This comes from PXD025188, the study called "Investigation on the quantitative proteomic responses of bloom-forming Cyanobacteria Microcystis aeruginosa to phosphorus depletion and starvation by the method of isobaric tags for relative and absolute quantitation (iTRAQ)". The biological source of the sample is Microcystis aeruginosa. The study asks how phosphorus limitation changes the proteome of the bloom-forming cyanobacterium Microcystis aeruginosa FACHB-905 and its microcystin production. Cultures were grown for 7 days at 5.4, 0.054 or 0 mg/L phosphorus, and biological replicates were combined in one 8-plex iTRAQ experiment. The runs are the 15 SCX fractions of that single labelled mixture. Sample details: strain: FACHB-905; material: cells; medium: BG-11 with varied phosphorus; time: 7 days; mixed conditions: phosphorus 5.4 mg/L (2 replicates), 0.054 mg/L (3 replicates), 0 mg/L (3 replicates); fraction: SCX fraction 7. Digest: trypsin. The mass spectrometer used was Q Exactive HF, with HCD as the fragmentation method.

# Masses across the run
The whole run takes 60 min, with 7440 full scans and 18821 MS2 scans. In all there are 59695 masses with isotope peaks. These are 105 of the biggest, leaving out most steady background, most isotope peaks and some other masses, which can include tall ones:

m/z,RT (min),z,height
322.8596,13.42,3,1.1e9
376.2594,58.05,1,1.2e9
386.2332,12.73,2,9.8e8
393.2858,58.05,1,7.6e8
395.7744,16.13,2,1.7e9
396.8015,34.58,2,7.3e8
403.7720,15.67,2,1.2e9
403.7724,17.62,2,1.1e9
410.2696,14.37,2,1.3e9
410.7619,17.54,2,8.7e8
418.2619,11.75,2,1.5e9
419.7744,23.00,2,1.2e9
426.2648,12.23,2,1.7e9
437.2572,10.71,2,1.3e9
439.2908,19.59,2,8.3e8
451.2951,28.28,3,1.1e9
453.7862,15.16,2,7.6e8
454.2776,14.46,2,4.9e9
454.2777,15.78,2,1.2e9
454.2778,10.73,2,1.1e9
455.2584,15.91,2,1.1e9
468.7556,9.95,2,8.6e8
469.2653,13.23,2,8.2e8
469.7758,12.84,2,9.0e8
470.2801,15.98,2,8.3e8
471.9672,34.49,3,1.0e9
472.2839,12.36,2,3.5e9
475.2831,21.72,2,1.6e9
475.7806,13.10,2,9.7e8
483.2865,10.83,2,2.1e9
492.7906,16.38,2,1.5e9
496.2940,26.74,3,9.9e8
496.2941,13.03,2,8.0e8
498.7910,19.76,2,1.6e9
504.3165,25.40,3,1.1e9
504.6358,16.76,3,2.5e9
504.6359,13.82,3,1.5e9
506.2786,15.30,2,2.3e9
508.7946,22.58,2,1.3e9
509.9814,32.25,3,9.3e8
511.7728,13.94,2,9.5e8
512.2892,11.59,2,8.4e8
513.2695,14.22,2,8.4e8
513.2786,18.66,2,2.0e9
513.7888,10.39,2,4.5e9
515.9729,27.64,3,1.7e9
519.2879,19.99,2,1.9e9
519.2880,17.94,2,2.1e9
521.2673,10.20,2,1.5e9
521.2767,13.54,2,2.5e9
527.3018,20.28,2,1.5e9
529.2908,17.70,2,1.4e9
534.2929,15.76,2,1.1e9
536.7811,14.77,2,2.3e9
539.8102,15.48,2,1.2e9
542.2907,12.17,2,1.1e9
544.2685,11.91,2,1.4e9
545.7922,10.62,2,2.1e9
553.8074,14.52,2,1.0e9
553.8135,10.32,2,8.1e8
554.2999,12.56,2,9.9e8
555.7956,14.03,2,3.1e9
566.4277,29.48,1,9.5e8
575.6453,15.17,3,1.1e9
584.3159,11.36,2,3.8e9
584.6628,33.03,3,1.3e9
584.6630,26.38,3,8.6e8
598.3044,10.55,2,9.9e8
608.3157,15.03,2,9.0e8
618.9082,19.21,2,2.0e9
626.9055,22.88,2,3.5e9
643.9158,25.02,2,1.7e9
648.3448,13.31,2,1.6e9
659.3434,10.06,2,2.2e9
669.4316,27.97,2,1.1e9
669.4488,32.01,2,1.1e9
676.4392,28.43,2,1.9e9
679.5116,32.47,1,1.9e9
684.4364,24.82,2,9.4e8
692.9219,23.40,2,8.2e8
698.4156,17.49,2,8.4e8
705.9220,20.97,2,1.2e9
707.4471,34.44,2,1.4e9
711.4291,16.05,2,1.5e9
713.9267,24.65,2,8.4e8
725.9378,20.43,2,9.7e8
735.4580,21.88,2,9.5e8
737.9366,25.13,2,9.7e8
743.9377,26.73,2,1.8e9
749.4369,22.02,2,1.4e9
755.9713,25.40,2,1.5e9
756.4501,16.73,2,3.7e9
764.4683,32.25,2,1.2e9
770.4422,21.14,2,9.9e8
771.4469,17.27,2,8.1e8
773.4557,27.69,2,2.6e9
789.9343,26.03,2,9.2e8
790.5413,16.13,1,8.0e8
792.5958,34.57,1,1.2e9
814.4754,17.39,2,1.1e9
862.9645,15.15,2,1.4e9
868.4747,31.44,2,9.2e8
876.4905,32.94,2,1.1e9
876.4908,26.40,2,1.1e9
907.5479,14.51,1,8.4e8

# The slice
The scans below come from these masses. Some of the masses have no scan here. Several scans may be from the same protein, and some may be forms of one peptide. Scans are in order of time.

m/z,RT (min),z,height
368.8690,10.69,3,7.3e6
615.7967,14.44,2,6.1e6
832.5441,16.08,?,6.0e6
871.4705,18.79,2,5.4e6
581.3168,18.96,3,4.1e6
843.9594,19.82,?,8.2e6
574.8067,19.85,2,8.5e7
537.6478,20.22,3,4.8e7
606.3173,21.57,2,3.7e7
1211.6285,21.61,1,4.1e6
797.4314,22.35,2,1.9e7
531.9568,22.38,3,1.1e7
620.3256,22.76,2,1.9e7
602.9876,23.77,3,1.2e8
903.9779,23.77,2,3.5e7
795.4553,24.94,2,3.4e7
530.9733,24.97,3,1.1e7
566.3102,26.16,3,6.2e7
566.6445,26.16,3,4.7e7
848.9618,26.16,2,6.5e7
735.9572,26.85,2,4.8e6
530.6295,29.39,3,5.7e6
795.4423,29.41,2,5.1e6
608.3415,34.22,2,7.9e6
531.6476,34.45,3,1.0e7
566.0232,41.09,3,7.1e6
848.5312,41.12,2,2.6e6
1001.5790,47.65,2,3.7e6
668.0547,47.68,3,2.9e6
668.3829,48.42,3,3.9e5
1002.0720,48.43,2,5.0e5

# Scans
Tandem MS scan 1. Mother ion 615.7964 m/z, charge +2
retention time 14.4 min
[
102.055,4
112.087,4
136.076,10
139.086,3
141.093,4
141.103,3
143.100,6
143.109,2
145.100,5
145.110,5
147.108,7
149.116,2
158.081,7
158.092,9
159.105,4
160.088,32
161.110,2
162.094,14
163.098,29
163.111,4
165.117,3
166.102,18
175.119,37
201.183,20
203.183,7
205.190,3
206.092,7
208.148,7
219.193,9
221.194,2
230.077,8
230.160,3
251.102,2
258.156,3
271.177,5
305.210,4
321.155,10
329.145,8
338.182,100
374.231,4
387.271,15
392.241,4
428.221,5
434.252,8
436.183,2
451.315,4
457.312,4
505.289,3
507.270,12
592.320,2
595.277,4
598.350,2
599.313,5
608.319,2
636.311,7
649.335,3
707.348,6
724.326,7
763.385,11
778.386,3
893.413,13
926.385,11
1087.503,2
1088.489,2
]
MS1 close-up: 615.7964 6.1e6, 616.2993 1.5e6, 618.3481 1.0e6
Putative IDs:
  (+304.21)-SDEAADYR, very strong, 99%
From: Lytic transglycosylase catalytic (MAE_31350, B0JL18)
Annotated peaks:
175.12	y1
338.18	y2
595.28	y5
724.33	y6
392.24	b1
507.27	b2
636.31	b3
707.35	b4
778.39	b5
893.41	b6
158.09	y1-NH3
321.16	y2-NH3
436.18	y3-NH3
608.32	a3
102.06	immonium E
112.09	immonium R-NH3
136.08	immonium Y
305.21	tag ion

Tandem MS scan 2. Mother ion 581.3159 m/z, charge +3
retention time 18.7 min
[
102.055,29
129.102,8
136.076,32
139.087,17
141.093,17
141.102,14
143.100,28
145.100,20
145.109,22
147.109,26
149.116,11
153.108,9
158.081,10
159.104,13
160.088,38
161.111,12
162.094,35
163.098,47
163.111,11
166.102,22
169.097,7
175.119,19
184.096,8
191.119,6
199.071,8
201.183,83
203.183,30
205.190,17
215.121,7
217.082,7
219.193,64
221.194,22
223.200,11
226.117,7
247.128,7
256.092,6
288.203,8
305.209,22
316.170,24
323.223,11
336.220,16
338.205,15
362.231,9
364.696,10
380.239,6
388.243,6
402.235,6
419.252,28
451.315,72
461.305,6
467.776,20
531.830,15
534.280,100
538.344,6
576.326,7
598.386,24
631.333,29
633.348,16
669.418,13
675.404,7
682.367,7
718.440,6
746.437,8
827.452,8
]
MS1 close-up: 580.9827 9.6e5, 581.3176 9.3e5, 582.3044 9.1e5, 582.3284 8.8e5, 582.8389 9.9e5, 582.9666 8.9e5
Putative IDs:
  (+304.21)-NDPPAGSEAFK(+304.21) selected as M+1, very strong, 99%
From: Lytic transglycosylase catalytic (MAE_31350, B0JL18)
Annotated peaks:
451.32	y1
598.39	y2
669.42	y3
419.25	b1
534.28	b2
631.33	b3
226.12	internal PAG
102.06	immonium E
305.21	tag ion

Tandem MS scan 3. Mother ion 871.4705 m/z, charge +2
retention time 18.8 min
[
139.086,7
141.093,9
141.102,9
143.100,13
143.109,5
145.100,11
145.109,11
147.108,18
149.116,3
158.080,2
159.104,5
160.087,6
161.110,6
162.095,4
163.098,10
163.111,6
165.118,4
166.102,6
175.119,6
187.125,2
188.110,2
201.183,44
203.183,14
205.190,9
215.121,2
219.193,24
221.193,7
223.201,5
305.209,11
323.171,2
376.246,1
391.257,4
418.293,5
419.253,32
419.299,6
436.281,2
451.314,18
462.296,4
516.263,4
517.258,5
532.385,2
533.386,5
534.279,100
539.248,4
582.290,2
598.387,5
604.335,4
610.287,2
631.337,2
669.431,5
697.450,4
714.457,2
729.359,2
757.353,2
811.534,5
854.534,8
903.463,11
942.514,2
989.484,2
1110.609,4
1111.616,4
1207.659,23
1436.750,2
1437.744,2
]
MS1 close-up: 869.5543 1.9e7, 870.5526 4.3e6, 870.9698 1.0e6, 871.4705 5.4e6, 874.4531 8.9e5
Putative IDs:
  (+304.21)-NDPPAGSEAFK(+304.21) selected as M+1, very strong, 99%
From: Lytic transglycosylase catalytic (MAE_31350, B0JL18)
Annotated peaks:
451.31	y1
598.39	y2
669.43	y3
942.51	y6
1110.61	y8
1207.66	y9
604.34	y9++
419.25	b1
534.28	b2
631.34	b3
516.26	b2-H2O
517.26	b2-NH3
391.26	a1
323.17	internal PPAG
539.25	internal PPAGSE
1111.62	y8 isotope

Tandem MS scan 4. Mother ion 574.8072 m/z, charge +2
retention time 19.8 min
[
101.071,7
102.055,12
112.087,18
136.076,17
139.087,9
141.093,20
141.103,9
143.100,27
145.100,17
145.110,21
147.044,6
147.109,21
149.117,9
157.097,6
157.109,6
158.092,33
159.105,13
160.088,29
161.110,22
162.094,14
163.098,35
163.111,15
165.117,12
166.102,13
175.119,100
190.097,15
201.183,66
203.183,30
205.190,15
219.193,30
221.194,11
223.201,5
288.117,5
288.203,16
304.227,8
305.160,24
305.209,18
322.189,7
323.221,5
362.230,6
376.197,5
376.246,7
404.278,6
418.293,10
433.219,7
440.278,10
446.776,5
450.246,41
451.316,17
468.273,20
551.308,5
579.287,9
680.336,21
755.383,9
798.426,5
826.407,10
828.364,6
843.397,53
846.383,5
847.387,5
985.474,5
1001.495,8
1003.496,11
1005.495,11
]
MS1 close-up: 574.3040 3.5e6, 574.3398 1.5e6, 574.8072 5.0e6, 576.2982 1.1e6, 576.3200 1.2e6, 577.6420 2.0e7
Putative IDs:
  (+304.21)-YTEGAFR selected as M+1, very strong, 99%
From: Isocitrate dehydrogenase [NADP] (icd, B0JL76)
Annotated peaks:
175.12	y1
322.19	y2
450.25	y4
579.29	y5
680.34	y6
468.27	b1
755.38	b4
157.11	y1-H2O
158.09	y1-NH3
305.16	y2-NH3
376.20	y3-NH3
433.22	y4-NH3
551.31	b2-H2O
440.28	a1
288.12	internal TEG
102.06	immonium E
112.09	immonium R-NH3
136.08	immonium Y

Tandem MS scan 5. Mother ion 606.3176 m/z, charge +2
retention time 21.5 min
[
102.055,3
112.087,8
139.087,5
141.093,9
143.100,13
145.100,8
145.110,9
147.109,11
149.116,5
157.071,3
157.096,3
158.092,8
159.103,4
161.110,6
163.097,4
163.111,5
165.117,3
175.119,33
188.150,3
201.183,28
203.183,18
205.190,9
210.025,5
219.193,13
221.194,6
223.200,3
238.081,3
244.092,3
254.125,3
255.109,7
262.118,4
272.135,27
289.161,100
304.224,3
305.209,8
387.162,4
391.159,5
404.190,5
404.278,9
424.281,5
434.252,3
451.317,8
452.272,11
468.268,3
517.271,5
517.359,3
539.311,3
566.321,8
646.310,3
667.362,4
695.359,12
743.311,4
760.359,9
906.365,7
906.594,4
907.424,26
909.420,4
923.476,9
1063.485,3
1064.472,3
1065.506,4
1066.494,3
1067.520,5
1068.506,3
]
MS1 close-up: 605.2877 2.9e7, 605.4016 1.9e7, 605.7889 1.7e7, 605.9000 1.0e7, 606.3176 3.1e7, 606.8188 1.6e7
Putative IDs:
  (+304.21)-FNEIDNR, very strong, 99%
From: Uncharacterized protein (MAE_59200, B0JJ34)
Annotated peaks:
175.12	y1
289.16	y2
404.19	y3
517.27	y4
646.31	y5
760.36	y6
452.27	b1
566.32	b2
695.36	b3
923.48	b5
158.09	y1-NH3
272.14	y2-NH3
387.16	y3-NH3
424.28	a1
667.36	a3
244.09	internal NE
102.06	immonium E
112.09	immonium R-NH3

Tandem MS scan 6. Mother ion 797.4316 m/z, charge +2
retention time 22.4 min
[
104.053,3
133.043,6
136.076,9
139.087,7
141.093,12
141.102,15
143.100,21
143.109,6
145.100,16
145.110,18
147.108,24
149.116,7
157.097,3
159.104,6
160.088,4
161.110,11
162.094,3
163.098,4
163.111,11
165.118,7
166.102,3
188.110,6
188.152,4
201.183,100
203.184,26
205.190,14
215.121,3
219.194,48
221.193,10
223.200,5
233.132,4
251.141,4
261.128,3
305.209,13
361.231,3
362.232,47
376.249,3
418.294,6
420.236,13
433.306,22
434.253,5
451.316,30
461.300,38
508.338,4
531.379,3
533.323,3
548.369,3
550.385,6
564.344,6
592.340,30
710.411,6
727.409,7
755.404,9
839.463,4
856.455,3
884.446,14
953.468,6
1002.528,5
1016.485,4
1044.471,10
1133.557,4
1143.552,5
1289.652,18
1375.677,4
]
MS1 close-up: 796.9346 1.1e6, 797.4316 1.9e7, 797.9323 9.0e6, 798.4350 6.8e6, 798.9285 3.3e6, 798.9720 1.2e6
Putative IDs:
  (+304.21)-GVMYEC(+57.02)VK(+304.21), very strong, 99%
From: ornithine cyclodeaminase (MAE_40150, B0JQW8)
Annotated peaks:
451.32	y1
550.39	y2
710.41	y3
839.46	y4
420.24	y4++
1002.53	y5
1133.56	y6
362.23	b1
461.30	b2
592.34	b3
755.40	b4
884.45	b5
1044.47	b6
1143.55	b7
433.31	a2
564.34	a3
727.41	a4
856.46	a5
1016.49	a6
104.05	immonium M
133.04	immonium C(cam)
136.08	immonium Y
305.21	tag ion

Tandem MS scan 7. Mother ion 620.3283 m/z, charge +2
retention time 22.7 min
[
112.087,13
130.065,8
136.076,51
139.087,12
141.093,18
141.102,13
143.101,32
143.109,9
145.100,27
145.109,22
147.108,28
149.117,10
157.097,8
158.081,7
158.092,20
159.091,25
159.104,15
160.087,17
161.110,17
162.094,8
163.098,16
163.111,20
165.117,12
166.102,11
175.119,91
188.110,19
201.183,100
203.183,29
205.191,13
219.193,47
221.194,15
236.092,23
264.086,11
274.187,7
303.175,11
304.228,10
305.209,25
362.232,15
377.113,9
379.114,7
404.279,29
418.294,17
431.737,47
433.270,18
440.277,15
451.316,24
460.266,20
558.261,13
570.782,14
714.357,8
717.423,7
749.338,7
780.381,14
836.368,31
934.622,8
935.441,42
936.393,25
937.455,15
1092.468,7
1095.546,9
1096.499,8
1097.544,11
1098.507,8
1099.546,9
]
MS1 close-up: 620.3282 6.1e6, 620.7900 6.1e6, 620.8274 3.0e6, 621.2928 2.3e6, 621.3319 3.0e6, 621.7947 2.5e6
Putative IDs:
  (+304.21)-VSC(+57.02)EWVR, moderate, 80%
From: ornithine cyclodeaminase (MAE_40150, B0JQW8), if the peptide is right
Annotated peaks:
175.12	y1
274.19	y2
460.27	y3
749.34	y5
836.37	y6
404.28	b1
780.38	b4
158.09	y1-NH3
112.09	immonium R-NH3
159.09	immonium W
305.21	tag ion

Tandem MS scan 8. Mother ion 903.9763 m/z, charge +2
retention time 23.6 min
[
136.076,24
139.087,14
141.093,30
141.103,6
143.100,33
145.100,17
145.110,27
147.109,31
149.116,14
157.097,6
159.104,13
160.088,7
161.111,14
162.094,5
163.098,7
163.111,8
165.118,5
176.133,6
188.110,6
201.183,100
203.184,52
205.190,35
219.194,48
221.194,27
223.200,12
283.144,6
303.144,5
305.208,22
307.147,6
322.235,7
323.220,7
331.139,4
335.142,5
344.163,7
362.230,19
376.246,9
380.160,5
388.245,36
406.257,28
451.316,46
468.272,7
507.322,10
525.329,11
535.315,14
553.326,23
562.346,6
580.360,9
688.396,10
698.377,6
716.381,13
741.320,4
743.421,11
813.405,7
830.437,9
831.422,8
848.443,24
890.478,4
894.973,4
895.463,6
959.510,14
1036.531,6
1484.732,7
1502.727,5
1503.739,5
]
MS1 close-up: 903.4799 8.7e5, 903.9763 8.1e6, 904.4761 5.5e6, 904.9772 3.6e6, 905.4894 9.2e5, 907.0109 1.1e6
Putative IDs:
  (+304.21)-TFYNSFYEK(+304.21), very strong, 98%
From: Phycobilisome rod-core linker polypeptide (cpcG, B0JVR3)
Annotated peaks:
451.32	y1
580.36	y2
743.42	y3
890.48	y4
406.26	b1
553.33	b2
716.38	b3
830.44	b4
562.35	y2-H2O
959.51	y5-H2O
535.32	b2-H2O
698.38	b3-H2O
813.41	b4-NH3
525.33	a2
688.40	a3
894.97	precursor-H2O++
895.46	precursor-NH3++
136.08	immonium Y
305.21	tag ion

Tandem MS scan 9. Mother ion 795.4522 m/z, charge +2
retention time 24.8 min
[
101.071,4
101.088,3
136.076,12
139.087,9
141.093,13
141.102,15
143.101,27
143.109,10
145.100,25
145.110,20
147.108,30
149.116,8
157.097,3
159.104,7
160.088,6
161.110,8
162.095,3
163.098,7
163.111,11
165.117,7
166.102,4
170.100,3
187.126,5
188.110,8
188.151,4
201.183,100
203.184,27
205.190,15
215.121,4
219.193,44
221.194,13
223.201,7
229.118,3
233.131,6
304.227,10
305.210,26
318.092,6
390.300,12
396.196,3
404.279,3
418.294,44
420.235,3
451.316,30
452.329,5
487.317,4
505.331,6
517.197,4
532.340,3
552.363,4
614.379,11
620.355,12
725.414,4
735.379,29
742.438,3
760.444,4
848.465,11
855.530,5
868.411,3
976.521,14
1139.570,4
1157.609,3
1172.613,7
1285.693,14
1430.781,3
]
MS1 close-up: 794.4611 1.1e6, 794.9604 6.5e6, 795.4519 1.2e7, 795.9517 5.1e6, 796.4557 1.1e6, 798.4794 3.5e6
Putative IDs:
  (+304.21)-ISDDLQYK(+304.21), very strong, 99%
From: ornithine cyclodeaminase (MAE_40150, B0JQW8)
Annotated peaks:
451.32	y1
614.38	y2
742.44	y3
855.53	y4
1172.61	y7
418.29	b1
505.33	b2
620.36	b3
735.38	b4
848.47	b5
976.52	b6
725.41	y3-NH3
487.32	b2-H2O
390.30	a1
318.09	internal SDD
101.07	immonium Q
136.08	immonium Y
305.21	tag ion

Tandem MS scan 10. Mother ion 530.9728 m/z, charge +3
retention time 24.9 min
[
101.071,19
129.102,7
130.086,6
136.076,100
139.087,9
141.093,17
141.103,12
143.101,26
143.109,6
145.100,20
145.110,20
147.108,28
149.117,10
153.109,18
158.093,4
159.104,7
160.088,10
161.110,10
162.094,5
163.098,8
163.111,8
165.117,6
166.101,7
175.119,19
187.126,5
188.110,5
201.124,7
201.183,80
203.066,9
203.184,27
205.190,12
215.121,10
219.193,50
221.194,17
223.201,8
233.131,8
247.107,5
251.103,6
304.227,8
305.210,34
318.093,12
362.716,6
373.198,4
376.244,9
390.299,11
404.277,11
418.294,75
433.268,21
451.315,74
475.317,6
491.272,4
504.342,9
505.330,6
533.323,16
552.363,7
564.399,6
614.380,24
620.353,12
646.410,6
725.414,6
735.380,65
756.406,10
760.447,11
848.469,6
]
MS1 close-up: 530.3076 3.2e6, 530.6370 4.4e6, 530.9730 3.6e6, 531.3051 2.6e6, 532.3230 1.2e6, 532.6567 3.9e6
Putative IDs:
  (+304.21)-ISDDLQYK(+304.21) selected as M+1, very strong, 99%
From: ornithine cyclodeaminase (MAE_40150, B0JQW8)
Annotated peaks:
451.32	y1
614.38	y2
418.29	b1
505.33	b2
620.35	b3
735.38	b4
848.47	b5
725.41	y3-NH3
390.30	a1
318.09	internal SDD
101.07	immonium Q
136.08	immonium Y
305.21	tag ion

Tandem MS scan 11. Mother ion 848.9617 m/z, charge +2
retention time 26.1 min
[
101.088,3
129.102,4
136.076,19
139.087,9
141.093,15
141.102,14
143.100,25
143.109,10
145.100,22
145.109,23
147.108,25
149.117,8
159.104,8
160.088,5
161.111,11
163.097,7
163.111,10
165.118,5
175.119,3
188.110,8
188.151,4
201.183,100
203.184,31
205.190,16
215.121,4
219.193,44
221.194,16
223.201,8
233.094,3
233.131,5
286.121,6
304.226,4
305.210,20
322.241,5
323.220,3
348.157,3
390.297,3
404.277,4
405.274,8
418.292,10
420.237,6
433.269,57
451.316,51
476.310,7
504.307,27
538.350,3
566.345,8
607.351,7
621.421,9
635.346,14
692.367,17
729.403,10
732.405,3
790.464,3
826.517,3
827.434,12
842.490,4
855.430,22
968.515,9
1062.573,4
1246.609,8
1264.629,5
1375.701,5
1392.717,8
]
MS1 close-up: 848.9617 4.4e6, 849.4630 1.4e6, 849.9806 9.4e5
Putative IDs:
  (+304.21)-QAMGYIYDK(+304.21), very strong, 99%
From: Large ribosomal subunit protein bL17 (rplQ, B0JY37)
Annotated peaks:
451.32	y1
566.35	y2
729.40	y3
842.49	y4
1062.57	y6
433.27	b1
504.31	b2
635.35	b3
692.37	b4
855.43	b5
968.52	b6
1246.61	b8
405.27	a1
476.31	a2
607.35	a3
827.43	a5
136.08	immonium Y
305.21	tag ion

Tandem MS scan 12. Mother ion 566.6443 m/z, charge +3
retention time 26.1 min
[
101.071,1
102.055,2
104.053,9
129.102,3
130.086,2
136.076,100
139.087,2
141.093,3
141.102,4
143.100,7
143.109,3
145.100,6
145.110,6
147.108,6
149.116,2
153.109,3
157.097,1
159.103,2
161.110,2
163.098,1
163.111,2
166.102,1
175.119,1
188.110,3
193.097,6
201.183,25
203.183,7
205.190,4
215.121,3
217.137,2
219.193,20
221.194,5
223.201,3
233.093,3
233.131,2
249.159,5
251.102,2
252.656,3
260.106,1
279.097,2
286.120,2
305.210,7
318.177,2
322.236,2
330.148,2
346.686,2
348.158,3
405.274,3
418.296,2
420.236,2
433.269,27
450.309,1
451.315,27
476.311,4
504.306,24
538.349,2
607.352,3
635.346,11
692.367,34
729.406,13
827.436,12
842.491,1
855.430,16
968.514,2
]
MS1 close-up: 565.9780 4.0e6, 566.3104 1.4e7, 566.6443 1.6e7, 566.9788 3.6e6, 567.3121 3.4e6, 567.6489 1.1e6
Putative IDs:
  (+304.21)-QAMGYIYDK(+304.21) selected as M+1, very strong, 99%
From: Large ribosomal subunit protein bL17 (rplQ, B0JY37)
Annotated peaks:
451.32	y1
729.41	y3
842.49	y4
433.27	b1
504.31	b2
635.35	b3
692.37	b4
855.43	b5
968.51	b6
405.27	a1
476.31	a2
607.35	a3
827.44	a5
251.10	internal YD-CO
260.11	internal AMG
279.10	internal YD
101.07	immonium Q
104.05	immonium M
136.08	immonium Y
305.21	tag ion

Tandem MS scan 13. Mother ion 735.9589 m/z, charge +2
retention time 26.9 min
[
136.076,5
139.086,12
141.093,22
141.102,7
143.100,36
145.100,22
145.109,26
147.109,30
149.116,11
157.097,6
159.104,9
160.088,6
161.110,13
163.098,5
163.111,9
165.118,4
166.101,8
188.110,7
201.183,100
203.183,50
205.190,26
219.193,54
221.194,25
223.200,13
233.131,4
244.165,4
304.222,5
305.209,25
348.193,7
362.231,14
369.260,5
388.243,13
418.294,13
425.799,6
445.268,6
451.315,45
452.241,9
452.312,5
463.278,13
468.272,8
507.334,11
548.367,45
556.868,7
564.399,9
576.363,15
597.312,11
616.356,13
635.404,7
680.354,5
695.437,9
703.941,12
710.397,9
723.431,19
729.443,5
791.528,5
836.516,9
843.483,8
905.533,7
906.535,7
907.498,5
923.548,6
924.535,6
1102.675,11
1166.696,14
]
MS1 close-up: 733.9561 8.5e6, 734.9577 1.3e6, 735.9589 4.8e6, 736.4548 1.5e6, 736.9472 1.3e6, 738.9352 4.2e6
Putative IDs:
  (+304.21)-GTLFISPK(+304.21), very strong, 99%
From: Uncharacterized protein (MAE_55890, B0JHJ9)
Annotated peaks:
451.32	y1
548.37	y2
635.40	y3
362.23	b1
463.28	b2
576.36	b3
723.43	b4
836.52	b5
923.55	b6
445.27	b2-H2O
905.53	b6-H2O
695.44	a4
305.21	tag ion
906.54	b6-H2O isotope

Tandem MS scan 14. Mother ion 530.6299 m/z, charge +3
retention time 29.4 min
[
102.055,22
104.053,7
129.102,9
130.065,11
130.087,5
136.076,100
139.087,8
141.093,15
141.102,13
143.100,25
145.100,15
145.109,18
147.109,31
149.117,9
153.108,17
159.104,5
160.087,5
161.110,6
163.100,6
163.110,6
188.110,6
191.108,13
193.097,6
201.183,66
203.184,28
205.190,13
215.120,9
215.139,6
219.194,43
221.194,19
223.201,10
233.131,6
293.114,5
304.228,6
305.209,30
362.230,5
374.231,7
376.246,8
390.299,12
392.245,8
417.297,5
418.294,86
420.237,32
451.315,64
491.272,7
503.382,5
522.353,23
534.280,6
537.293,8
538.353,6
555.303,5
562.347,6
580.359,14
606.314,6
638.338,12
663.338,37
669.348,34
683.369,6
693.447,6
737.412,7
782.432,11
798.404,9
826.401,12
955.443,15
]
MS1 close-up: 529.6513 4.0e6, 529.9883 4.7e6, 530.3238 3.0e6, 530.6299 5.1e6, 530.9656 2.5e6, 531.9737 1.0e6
Putative IDs:
  (+304.21)-DWGYELAK(+304.21), very strong, 99%
From: Isocitrate dehydrogenase [NADP] (icd, B0JL76)
Annotated peaks:
451.32	y1
522.35	y2
420.24	b1
606.31	b2
663.34	b3
826.40	b4
955.44	b5
374.23	y4-NH3++
392.25	a1
798.40	a4
102.06	immonium E
136.08	immonium Y
305.21	tag ion

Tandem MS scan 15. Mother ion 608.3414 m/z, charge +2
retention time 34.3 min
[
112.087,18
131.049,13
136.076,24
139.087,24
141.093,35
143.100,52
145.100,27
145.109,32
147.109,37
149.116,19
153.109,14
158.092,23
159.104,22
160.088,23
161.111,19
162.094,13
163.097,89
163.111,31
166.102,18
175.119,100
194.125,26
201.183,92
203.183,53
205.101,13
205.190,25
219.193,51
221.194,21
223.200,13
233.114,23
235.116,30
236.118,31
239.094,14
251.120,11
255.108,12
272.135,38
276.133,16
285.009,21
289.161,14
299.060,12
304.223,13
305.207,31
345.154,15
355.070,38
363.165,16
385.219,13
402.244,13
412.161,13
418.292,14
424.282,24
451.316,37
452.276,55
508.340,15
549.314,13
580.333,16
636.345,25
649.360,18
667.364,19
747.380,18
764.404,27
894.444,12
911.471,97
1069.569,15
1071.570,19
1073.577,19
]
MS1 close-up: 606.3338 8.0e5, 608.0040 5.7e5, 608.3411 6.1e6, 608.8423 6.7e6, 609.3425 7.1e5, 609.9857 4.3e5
Putative IDs:
  (+304.21)-FQSFLNR, very strong, 99%
From: Tetratricopeptide TPR_2 (MAE_58050, B0JIR9)
Annotated peaks:
175.12	y1
289.16	y2
402.24	y3
549.31	y4
636.35	y5
764.40	y6
452.28	b1
580.33	b2
667.36	b3
158.09	y1-NH3
272.14	y2-NH3
385.22	y3-NH3
747.38	y6-NH3
649.36	b3-H2O
424.28	a1
345.15	internal QSF-H2O
363.17	internal QSF
112.09	immonium R-NH3

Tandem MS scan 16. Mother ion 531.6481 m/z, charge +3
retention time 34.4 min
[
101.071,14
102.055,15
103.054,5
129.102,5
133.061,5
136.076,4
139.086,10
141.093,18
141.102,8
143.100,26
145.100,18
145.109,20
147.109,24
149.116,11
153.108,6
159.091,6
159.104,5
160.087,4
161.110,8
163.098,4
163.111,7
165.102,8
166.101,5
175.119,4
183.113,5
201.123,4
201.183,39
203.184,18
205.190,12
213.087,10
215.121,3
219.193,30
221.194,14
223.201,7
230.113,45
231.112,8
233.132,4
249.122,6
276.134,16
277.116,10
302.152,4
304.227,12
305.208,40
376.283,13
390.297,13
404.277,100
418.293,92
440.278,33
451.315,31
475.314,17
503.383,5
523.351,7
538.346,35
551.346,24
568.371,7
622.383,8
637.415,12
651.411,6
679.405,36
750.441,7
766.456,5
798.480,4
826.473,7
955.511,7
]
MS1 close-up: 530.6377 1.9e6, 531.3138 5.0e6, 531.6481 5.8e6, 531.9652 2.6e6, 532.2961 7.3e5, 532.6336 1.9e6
Putative IDs:
  (+304.21)-VFQFEVSK(+304.21) selected as M+1, very strong, 99%
From: ADP-ribose pyrophosphatase (MAE_53370, B0JYC1)
Annotated peaks:
451.32	y1
538.35	y2
637.42	y3
766.46	y4
404.28	b1
551.35	b2
679.41	b3
826.47	b4
955.51	b5
376.28	a1
523.35	a2
651.41	a3
798.48	a4
101.07	immonium Q
102.06	immonium E
305.21	tag ion

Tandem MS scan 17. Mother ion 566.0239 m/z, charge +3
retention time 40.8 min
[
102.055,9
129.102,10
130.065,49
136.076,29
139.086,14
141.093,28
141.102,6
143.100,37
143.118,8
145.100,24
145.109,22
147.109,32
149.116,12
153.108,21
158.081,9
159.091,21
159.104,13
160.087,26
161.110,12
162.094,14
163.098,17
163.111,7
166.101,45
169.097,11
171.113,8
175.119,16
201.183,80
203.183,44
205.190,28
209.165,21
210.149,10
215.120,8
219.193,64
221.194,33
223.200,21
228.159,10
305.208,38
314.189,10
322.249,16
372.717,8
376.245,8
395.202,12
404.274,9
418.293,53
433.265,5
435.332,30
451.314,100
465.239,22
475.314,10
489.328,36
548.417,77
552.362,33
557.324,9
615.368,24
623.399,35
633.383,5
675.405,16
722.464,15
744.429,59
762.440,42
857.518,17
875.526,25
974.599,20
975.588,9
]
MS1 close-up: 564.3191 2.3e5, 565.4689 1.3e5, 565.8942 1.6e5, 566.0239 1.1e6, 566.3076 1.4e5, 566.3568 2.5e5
Putative IDs:
  (+304.21)-IAWSIVVATK(+304.21), very strong, 99%
From: Phycobilisome rod-core linker polypeptide (cpcG, B0JVR3)
Annotated peaks:
451.31	y1
552.36	y2
623.40	y3
722.46	y4
418.29	b1
489.33	b2
675.41	b3
762.44	b4
875.53	b5
974.60	b6
744.43	b4-H2O
857.52	b5-H2O
159.09	immonium W
305.21	tag ion

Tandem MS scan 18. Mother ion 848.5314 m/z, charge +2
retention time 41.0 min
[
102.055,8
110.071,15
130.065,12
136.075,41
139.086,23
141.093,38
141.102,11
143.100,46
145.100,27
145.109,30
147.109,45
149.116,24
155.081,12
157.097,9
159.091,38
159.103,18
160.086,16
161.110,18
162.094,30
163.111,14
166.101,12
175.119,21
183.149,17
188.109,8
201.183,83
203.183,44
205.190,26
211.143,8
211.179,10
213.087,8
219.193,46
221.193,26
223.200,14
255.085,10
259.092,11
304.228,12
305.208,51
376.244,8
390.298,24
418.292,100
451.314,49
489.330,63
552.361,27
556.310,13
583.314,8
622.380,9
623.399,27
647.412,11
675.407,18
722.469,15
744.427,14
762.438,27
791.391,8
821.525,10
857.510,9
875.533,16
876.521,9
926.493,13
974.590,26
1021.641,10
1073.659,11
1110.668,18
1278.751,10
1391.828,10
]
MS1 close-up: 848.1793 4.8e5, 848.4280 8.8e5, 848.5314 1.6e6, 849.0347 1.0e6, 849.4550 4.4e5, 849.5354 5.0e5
The same neutral mass as scan 17, in a different charge state and at about the same time. Shared peaks include scan 17's b3, b4, b5, b6, y1, y2, y3 and y4.
Putative IDs:
  (+304.21)-IAWSIVVATK(+304.21), very strong, 99%
From: Phycobilisome rod-core linker polypeptide (cpcG, B0JVR3)
Annotated peaks:
451.31	y1
552.36	y2
623.40	y3
722.47	y4
821.53	y5
1021.64	y7
1278.75	y9
418.29	b1
489.33	b2
675.41	b3
762.44	b4
875.53	b5
974.59	b6
1073.66	b7
744.43	b4-H2O
857.51	b5-H2O
390.30	a1
647.41	a3
159.09	immonium W
305.21	tag ion

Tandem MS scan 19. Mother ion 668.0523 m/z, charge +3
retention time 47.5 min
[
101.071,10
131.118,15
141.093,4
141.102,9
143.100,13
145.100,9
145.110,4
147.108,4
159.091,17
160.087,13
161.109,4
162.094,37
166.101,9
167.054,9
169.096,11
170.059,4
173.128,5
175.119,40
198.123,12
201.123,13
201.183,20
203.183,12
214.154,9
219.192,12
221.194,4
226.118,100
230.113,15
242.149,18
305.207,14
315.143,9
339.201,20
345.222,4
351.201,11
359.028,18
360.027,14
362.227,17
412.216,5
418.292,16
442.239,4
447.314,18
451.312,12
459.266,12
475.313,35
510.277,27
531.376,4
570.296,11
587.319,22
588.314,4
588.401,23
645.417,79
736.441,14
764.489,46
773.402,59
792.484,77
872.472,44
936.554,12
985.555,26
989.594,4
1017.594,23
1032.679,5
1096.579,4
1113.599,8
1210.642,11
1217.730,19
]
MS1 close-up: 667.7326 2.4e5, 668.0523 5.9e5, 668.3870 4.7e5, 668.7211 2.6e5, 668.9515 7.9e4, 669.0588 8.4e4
Putative IDs:
  (+304.21)-GILGFPQIVWQNAVR, very strong, 99%
From: Phycobilisome rod-core linker polypeptide (cpcG, B0JVR3)
Annotated peaks:
175.12	y1
345.22	y3
459.27	y4
587.32	y5
773.40	y6
872.47	y7
985.56	y8
1113.60	y9
1210.64	y10
362.23	b1
475.31	b2
588.40	b3
645.42	b4
792.48	b5
1017.59	b7
442.24	y4-NH3
570.30	y5-NH3
1096.58	y9-NH3
447.31	a2
764.49	a5
989.59	a7
198.12	internal PQ-CO
214.15	internal QI-CO
226.12	internal PQ
242.15	internal QI
315.14	internal WQ
339.20	internal PQI
101.07	immonium Q
159.09	immonium W
305.21	tag ion

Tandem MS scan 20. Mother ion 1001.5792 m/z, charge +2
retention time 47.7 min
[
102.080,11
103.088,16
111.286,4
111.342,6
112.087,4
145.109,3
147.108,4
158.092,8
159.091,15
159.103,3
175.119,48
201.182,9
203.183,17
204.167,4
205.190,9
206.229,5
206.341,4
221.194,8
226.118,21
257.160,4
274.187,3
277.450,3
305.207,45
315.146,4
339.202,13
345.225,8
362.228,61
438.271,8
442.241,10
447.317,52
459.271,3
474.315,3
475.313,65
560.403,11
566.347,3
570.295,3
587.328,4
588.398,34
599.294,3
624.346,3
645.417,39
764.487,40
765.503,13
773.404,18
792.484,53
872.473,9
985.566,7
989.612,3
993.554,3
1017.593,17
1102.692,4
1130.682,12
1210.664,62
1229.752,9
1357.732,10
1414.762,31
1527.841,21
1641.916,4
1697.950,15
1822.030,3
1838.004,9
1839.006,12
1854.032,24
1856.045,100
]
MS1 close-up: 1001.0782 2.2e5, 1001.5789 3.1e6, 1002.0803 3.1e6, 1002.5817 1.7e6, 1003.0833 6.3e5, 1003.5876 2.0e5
The same neutral mass as scan 19, at another charge and at about the same time. Shared peaks include that scan's y1, y3, y4, y5, y6, y7, y8 and y10.
Putative IDs:
  (+304.21)-GILGFPQIVWQNAVR, very strong, 99%
From: Phycobilisome rod-core linker polypeptide (cpcG, B0JVR3)
Annotated peaks:
175.12	y1
274.19	y2
345.23	y3
459.27	y4
587.33	y5
773.40	y6
872.47	y7
985.57	y8
1210.66	y10
1357.73	y11
1414.76	y12
1527.84	y13
362.23	b1
475.31	b2
588.40	b3
645.42	b4
792.48	b5
1017.59	b7
1130.68	b8
1229.75	b9
158.09	y1-NH3
257.16	y2-NH3
442.24	y4-NH3
570.30	y5-NH3
447.32	a2
560.40	a3
989.61	a7
1102.69	a8
226.12	internal PQ
315.15	internal WQ
339.20	internal PQI
438.27	internal PQIV
624.35	internal PQIVW
112.09	immonium R-NH3
159.09	immonium W

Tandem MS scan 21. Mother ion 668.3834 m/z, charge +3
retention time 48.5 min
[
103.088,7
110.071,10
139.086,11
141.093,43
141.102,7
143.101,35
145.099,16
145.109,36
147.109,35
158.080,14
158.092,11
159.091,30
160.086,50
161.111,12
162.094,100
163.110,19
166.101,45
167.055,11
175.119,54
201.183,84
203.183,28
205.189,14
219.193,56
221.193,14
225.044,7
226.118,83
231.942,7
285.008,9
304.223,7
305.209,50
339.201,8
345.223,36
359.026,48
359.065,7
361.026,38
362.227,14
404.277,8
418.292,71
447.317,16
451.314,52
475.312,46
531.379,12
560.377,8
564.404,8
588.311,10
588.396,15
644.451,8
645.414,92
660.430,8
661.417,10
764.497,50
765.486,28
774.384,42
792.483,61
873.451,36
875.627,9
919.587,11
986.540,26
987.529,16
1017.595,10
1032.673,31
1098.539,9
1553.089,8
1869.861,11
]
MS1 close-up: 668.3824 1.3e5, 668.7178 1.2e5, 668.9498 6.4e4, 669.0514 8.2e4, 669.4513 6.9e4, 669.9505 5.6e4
Against scan 20, the neutral mass is about 0.98 Da heavier. Recurring here: scan 20's b1, b2, b3, b4, b5, b7, y1 and y3. Shifted by that mass: scan 20's y5 to 588.31, y6 to 774.38, y7 to 873.45, y8 to 986.54.
Putative IDs:
  (+304.21)-GILGFPQIVWQN(+0.98)AVR, strong, 90%
  (+304.21)-GILGFPQIVWQ(+0.98)NAVR, very weak, 10%
From: Phycobilisome rod-core linker polypeptide (cpcG, B0JVR3)
Annotated peaks (first sequence):
175.12	y1
345.22	y3
588.31	y5
774.38	y6
873.45	y7
986.54	y8
362.23	b1
475.31	b2
588.40	b3
645.41	b4
792.48	b5
1017.60	b7
158.09	y1-NH3
447.32	a2
764.50	a5
339.20	internal PQI
159.09	immonium W
305.21	tag ion

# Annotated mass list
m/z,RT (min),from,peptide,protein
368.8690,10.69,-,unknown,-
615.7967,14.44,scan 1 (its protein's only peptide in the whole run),(+304.21)-SDEAADYR,Lytic transglycosylase catalytic (B0JL18) (rests on one peptide)
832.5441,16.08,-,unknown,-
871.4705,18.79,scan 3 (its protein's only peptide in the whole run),(+304.21)-NDPPAGSEAFK(+304.21) selected as M+1,Lytic transglycosylase catalytic (B0JL18) (rests on one peptide)
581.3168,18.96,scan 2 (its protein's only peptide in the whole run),(+304.21)-NDPPAGSEAFK(+304.21) selected as M+1,Lytic transglycosylase catalytic (B0JL18) (rests on one peptide)
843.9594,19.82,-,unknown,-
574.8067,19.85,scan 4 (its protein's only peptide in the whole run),(+304.21)-YTEGAFR selected as M+1,icd (rests on one peptide)
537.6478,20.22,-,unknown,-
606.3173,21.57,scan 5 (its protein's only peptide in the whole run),(+304.21)-FNEIDNR,Uncharacterized protein (B0JJ34) (rests on one peptide)
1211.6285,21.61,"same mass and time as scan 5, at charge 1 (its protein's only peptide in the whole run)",(+304.21)-FNEIDNR,Uncharacterized protein (B0JJ34) (rests on one peptide)
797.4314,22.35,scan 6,(+304.21)-GVMYEC(+57.02)VK(+304.21),ornithine cyclodeaminase (B0JQW8)
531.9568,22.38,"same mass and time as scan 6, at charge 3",(+304.21)-GVMYEC(+57.02)VK(+304.21),ornithine cyclodeaminase (B0JQW8)
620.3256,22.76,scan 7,(+304.21)-VSC(+57.02)EWVR (uncertain),"ornithine cyclodeaminase (B0JQW8), if the peptide is right"
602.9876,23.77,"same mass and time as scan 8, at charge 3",(+304.21)-TFYNSFYEK(+304.21),cpcG
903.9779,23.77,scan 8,(+304.21)-TFYNSFYEK(+304.21),cpcG
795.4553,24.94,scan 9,(+304.21)-ISDDLQYK(+304.21),ornithine cyclodeaminase (B0JQW8)
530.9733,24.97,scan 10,(+304.21)-ISDDLQYK(+304.21) selected as M+1,ornithine cyclodeaminase (B0JQW8)
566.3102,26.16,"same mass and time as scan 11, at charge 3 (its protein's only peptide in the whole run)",(+304.21)-QAMGYIYDK(+304.21),rplQ (rests on one peptide)
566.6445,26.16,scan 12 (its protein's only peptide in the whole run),(+304.21)-QAMGYIYDK(+304.21) selected as M+1,rplQ (rests on one peptide)
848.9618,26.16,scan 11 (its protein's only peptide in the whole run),(+304.21)-QAMGYIYDK(+304.21),rplQ (rests on one peptide)
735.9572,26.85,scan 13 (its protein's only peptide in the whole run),(+304.21)-GTLFISPK(+304.21),Uncharacterized protein (B0JHJ9) (rests on one peptide)
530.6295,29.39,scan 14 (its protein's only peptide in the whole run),(+304.21)-DWGYELAK(+304.21),icd (rests on one peptide)
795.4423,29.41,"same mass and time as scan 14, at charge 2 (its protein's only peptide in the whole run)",(+304.21)-DWGYELAK(+304.21),icd (rests on one peptide)
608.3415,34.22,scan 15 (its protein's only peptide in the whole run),(+304.21)-FQSFLNR,Tetratricopeptide TPR_2 (B0JIR9) (rests on one peptide)
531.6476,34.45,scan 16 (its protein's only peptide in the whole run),(+304.21)-VFQFEVSK(+304.21) selected as M+1,ADP-ribose pyrophosphatase (B0JYC1) (rests on one peptide)
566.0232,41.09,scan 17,(+304.21)-IAWSIVVATK(+304.21),cpcG
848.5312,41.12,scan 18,(+304.21)-IAWSIVVATK(+304.21),cpcG
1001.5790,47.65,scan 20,(+304.21)-GILGFPQIVWQNAVR,cpcG
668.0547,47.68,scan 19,(+304.21)-GILGFPQIVWQNAVR,cpcG
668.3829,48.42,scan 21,(+304.21)-GILGFPQIVWQN(+0.98)AVR (site uncertain),cpcG
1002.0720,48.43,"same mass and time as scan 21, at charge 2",(+304.21)-GILGFPQIVWQN(+0.98)AVR (site uncertain),cpcG

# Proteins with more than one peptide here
- Scans 1, 2 and 3: 2 peptides of Lytic transglycosylase catalytic (MAE_31350, B0JL18). These scans cover residues 362-369 and 470-480 of its 722 residues.
- Scans 4 and 14: 2 peptides of Isocitrate dehydrogenase [NADP] (icd, B0JL76). These scans cover residues 246-260 of its 478 residues.
- Scans 6, 9 and 10: 2 peptides of ornithine cyclodeaminase (MAE_40150, B0JQW8). These scans cover residues 232-239 and 583-590 of its 703 residues. Scan 7 may belong here too.
- Scans 8, 17, 18, 19, 20 and 21: 3 peptides of Phycobilisome rod-core linker polypeptide (cpcG, B0JVR3). These scans cover residues 89-97, 123-132 and 187-201 of its 250 residues.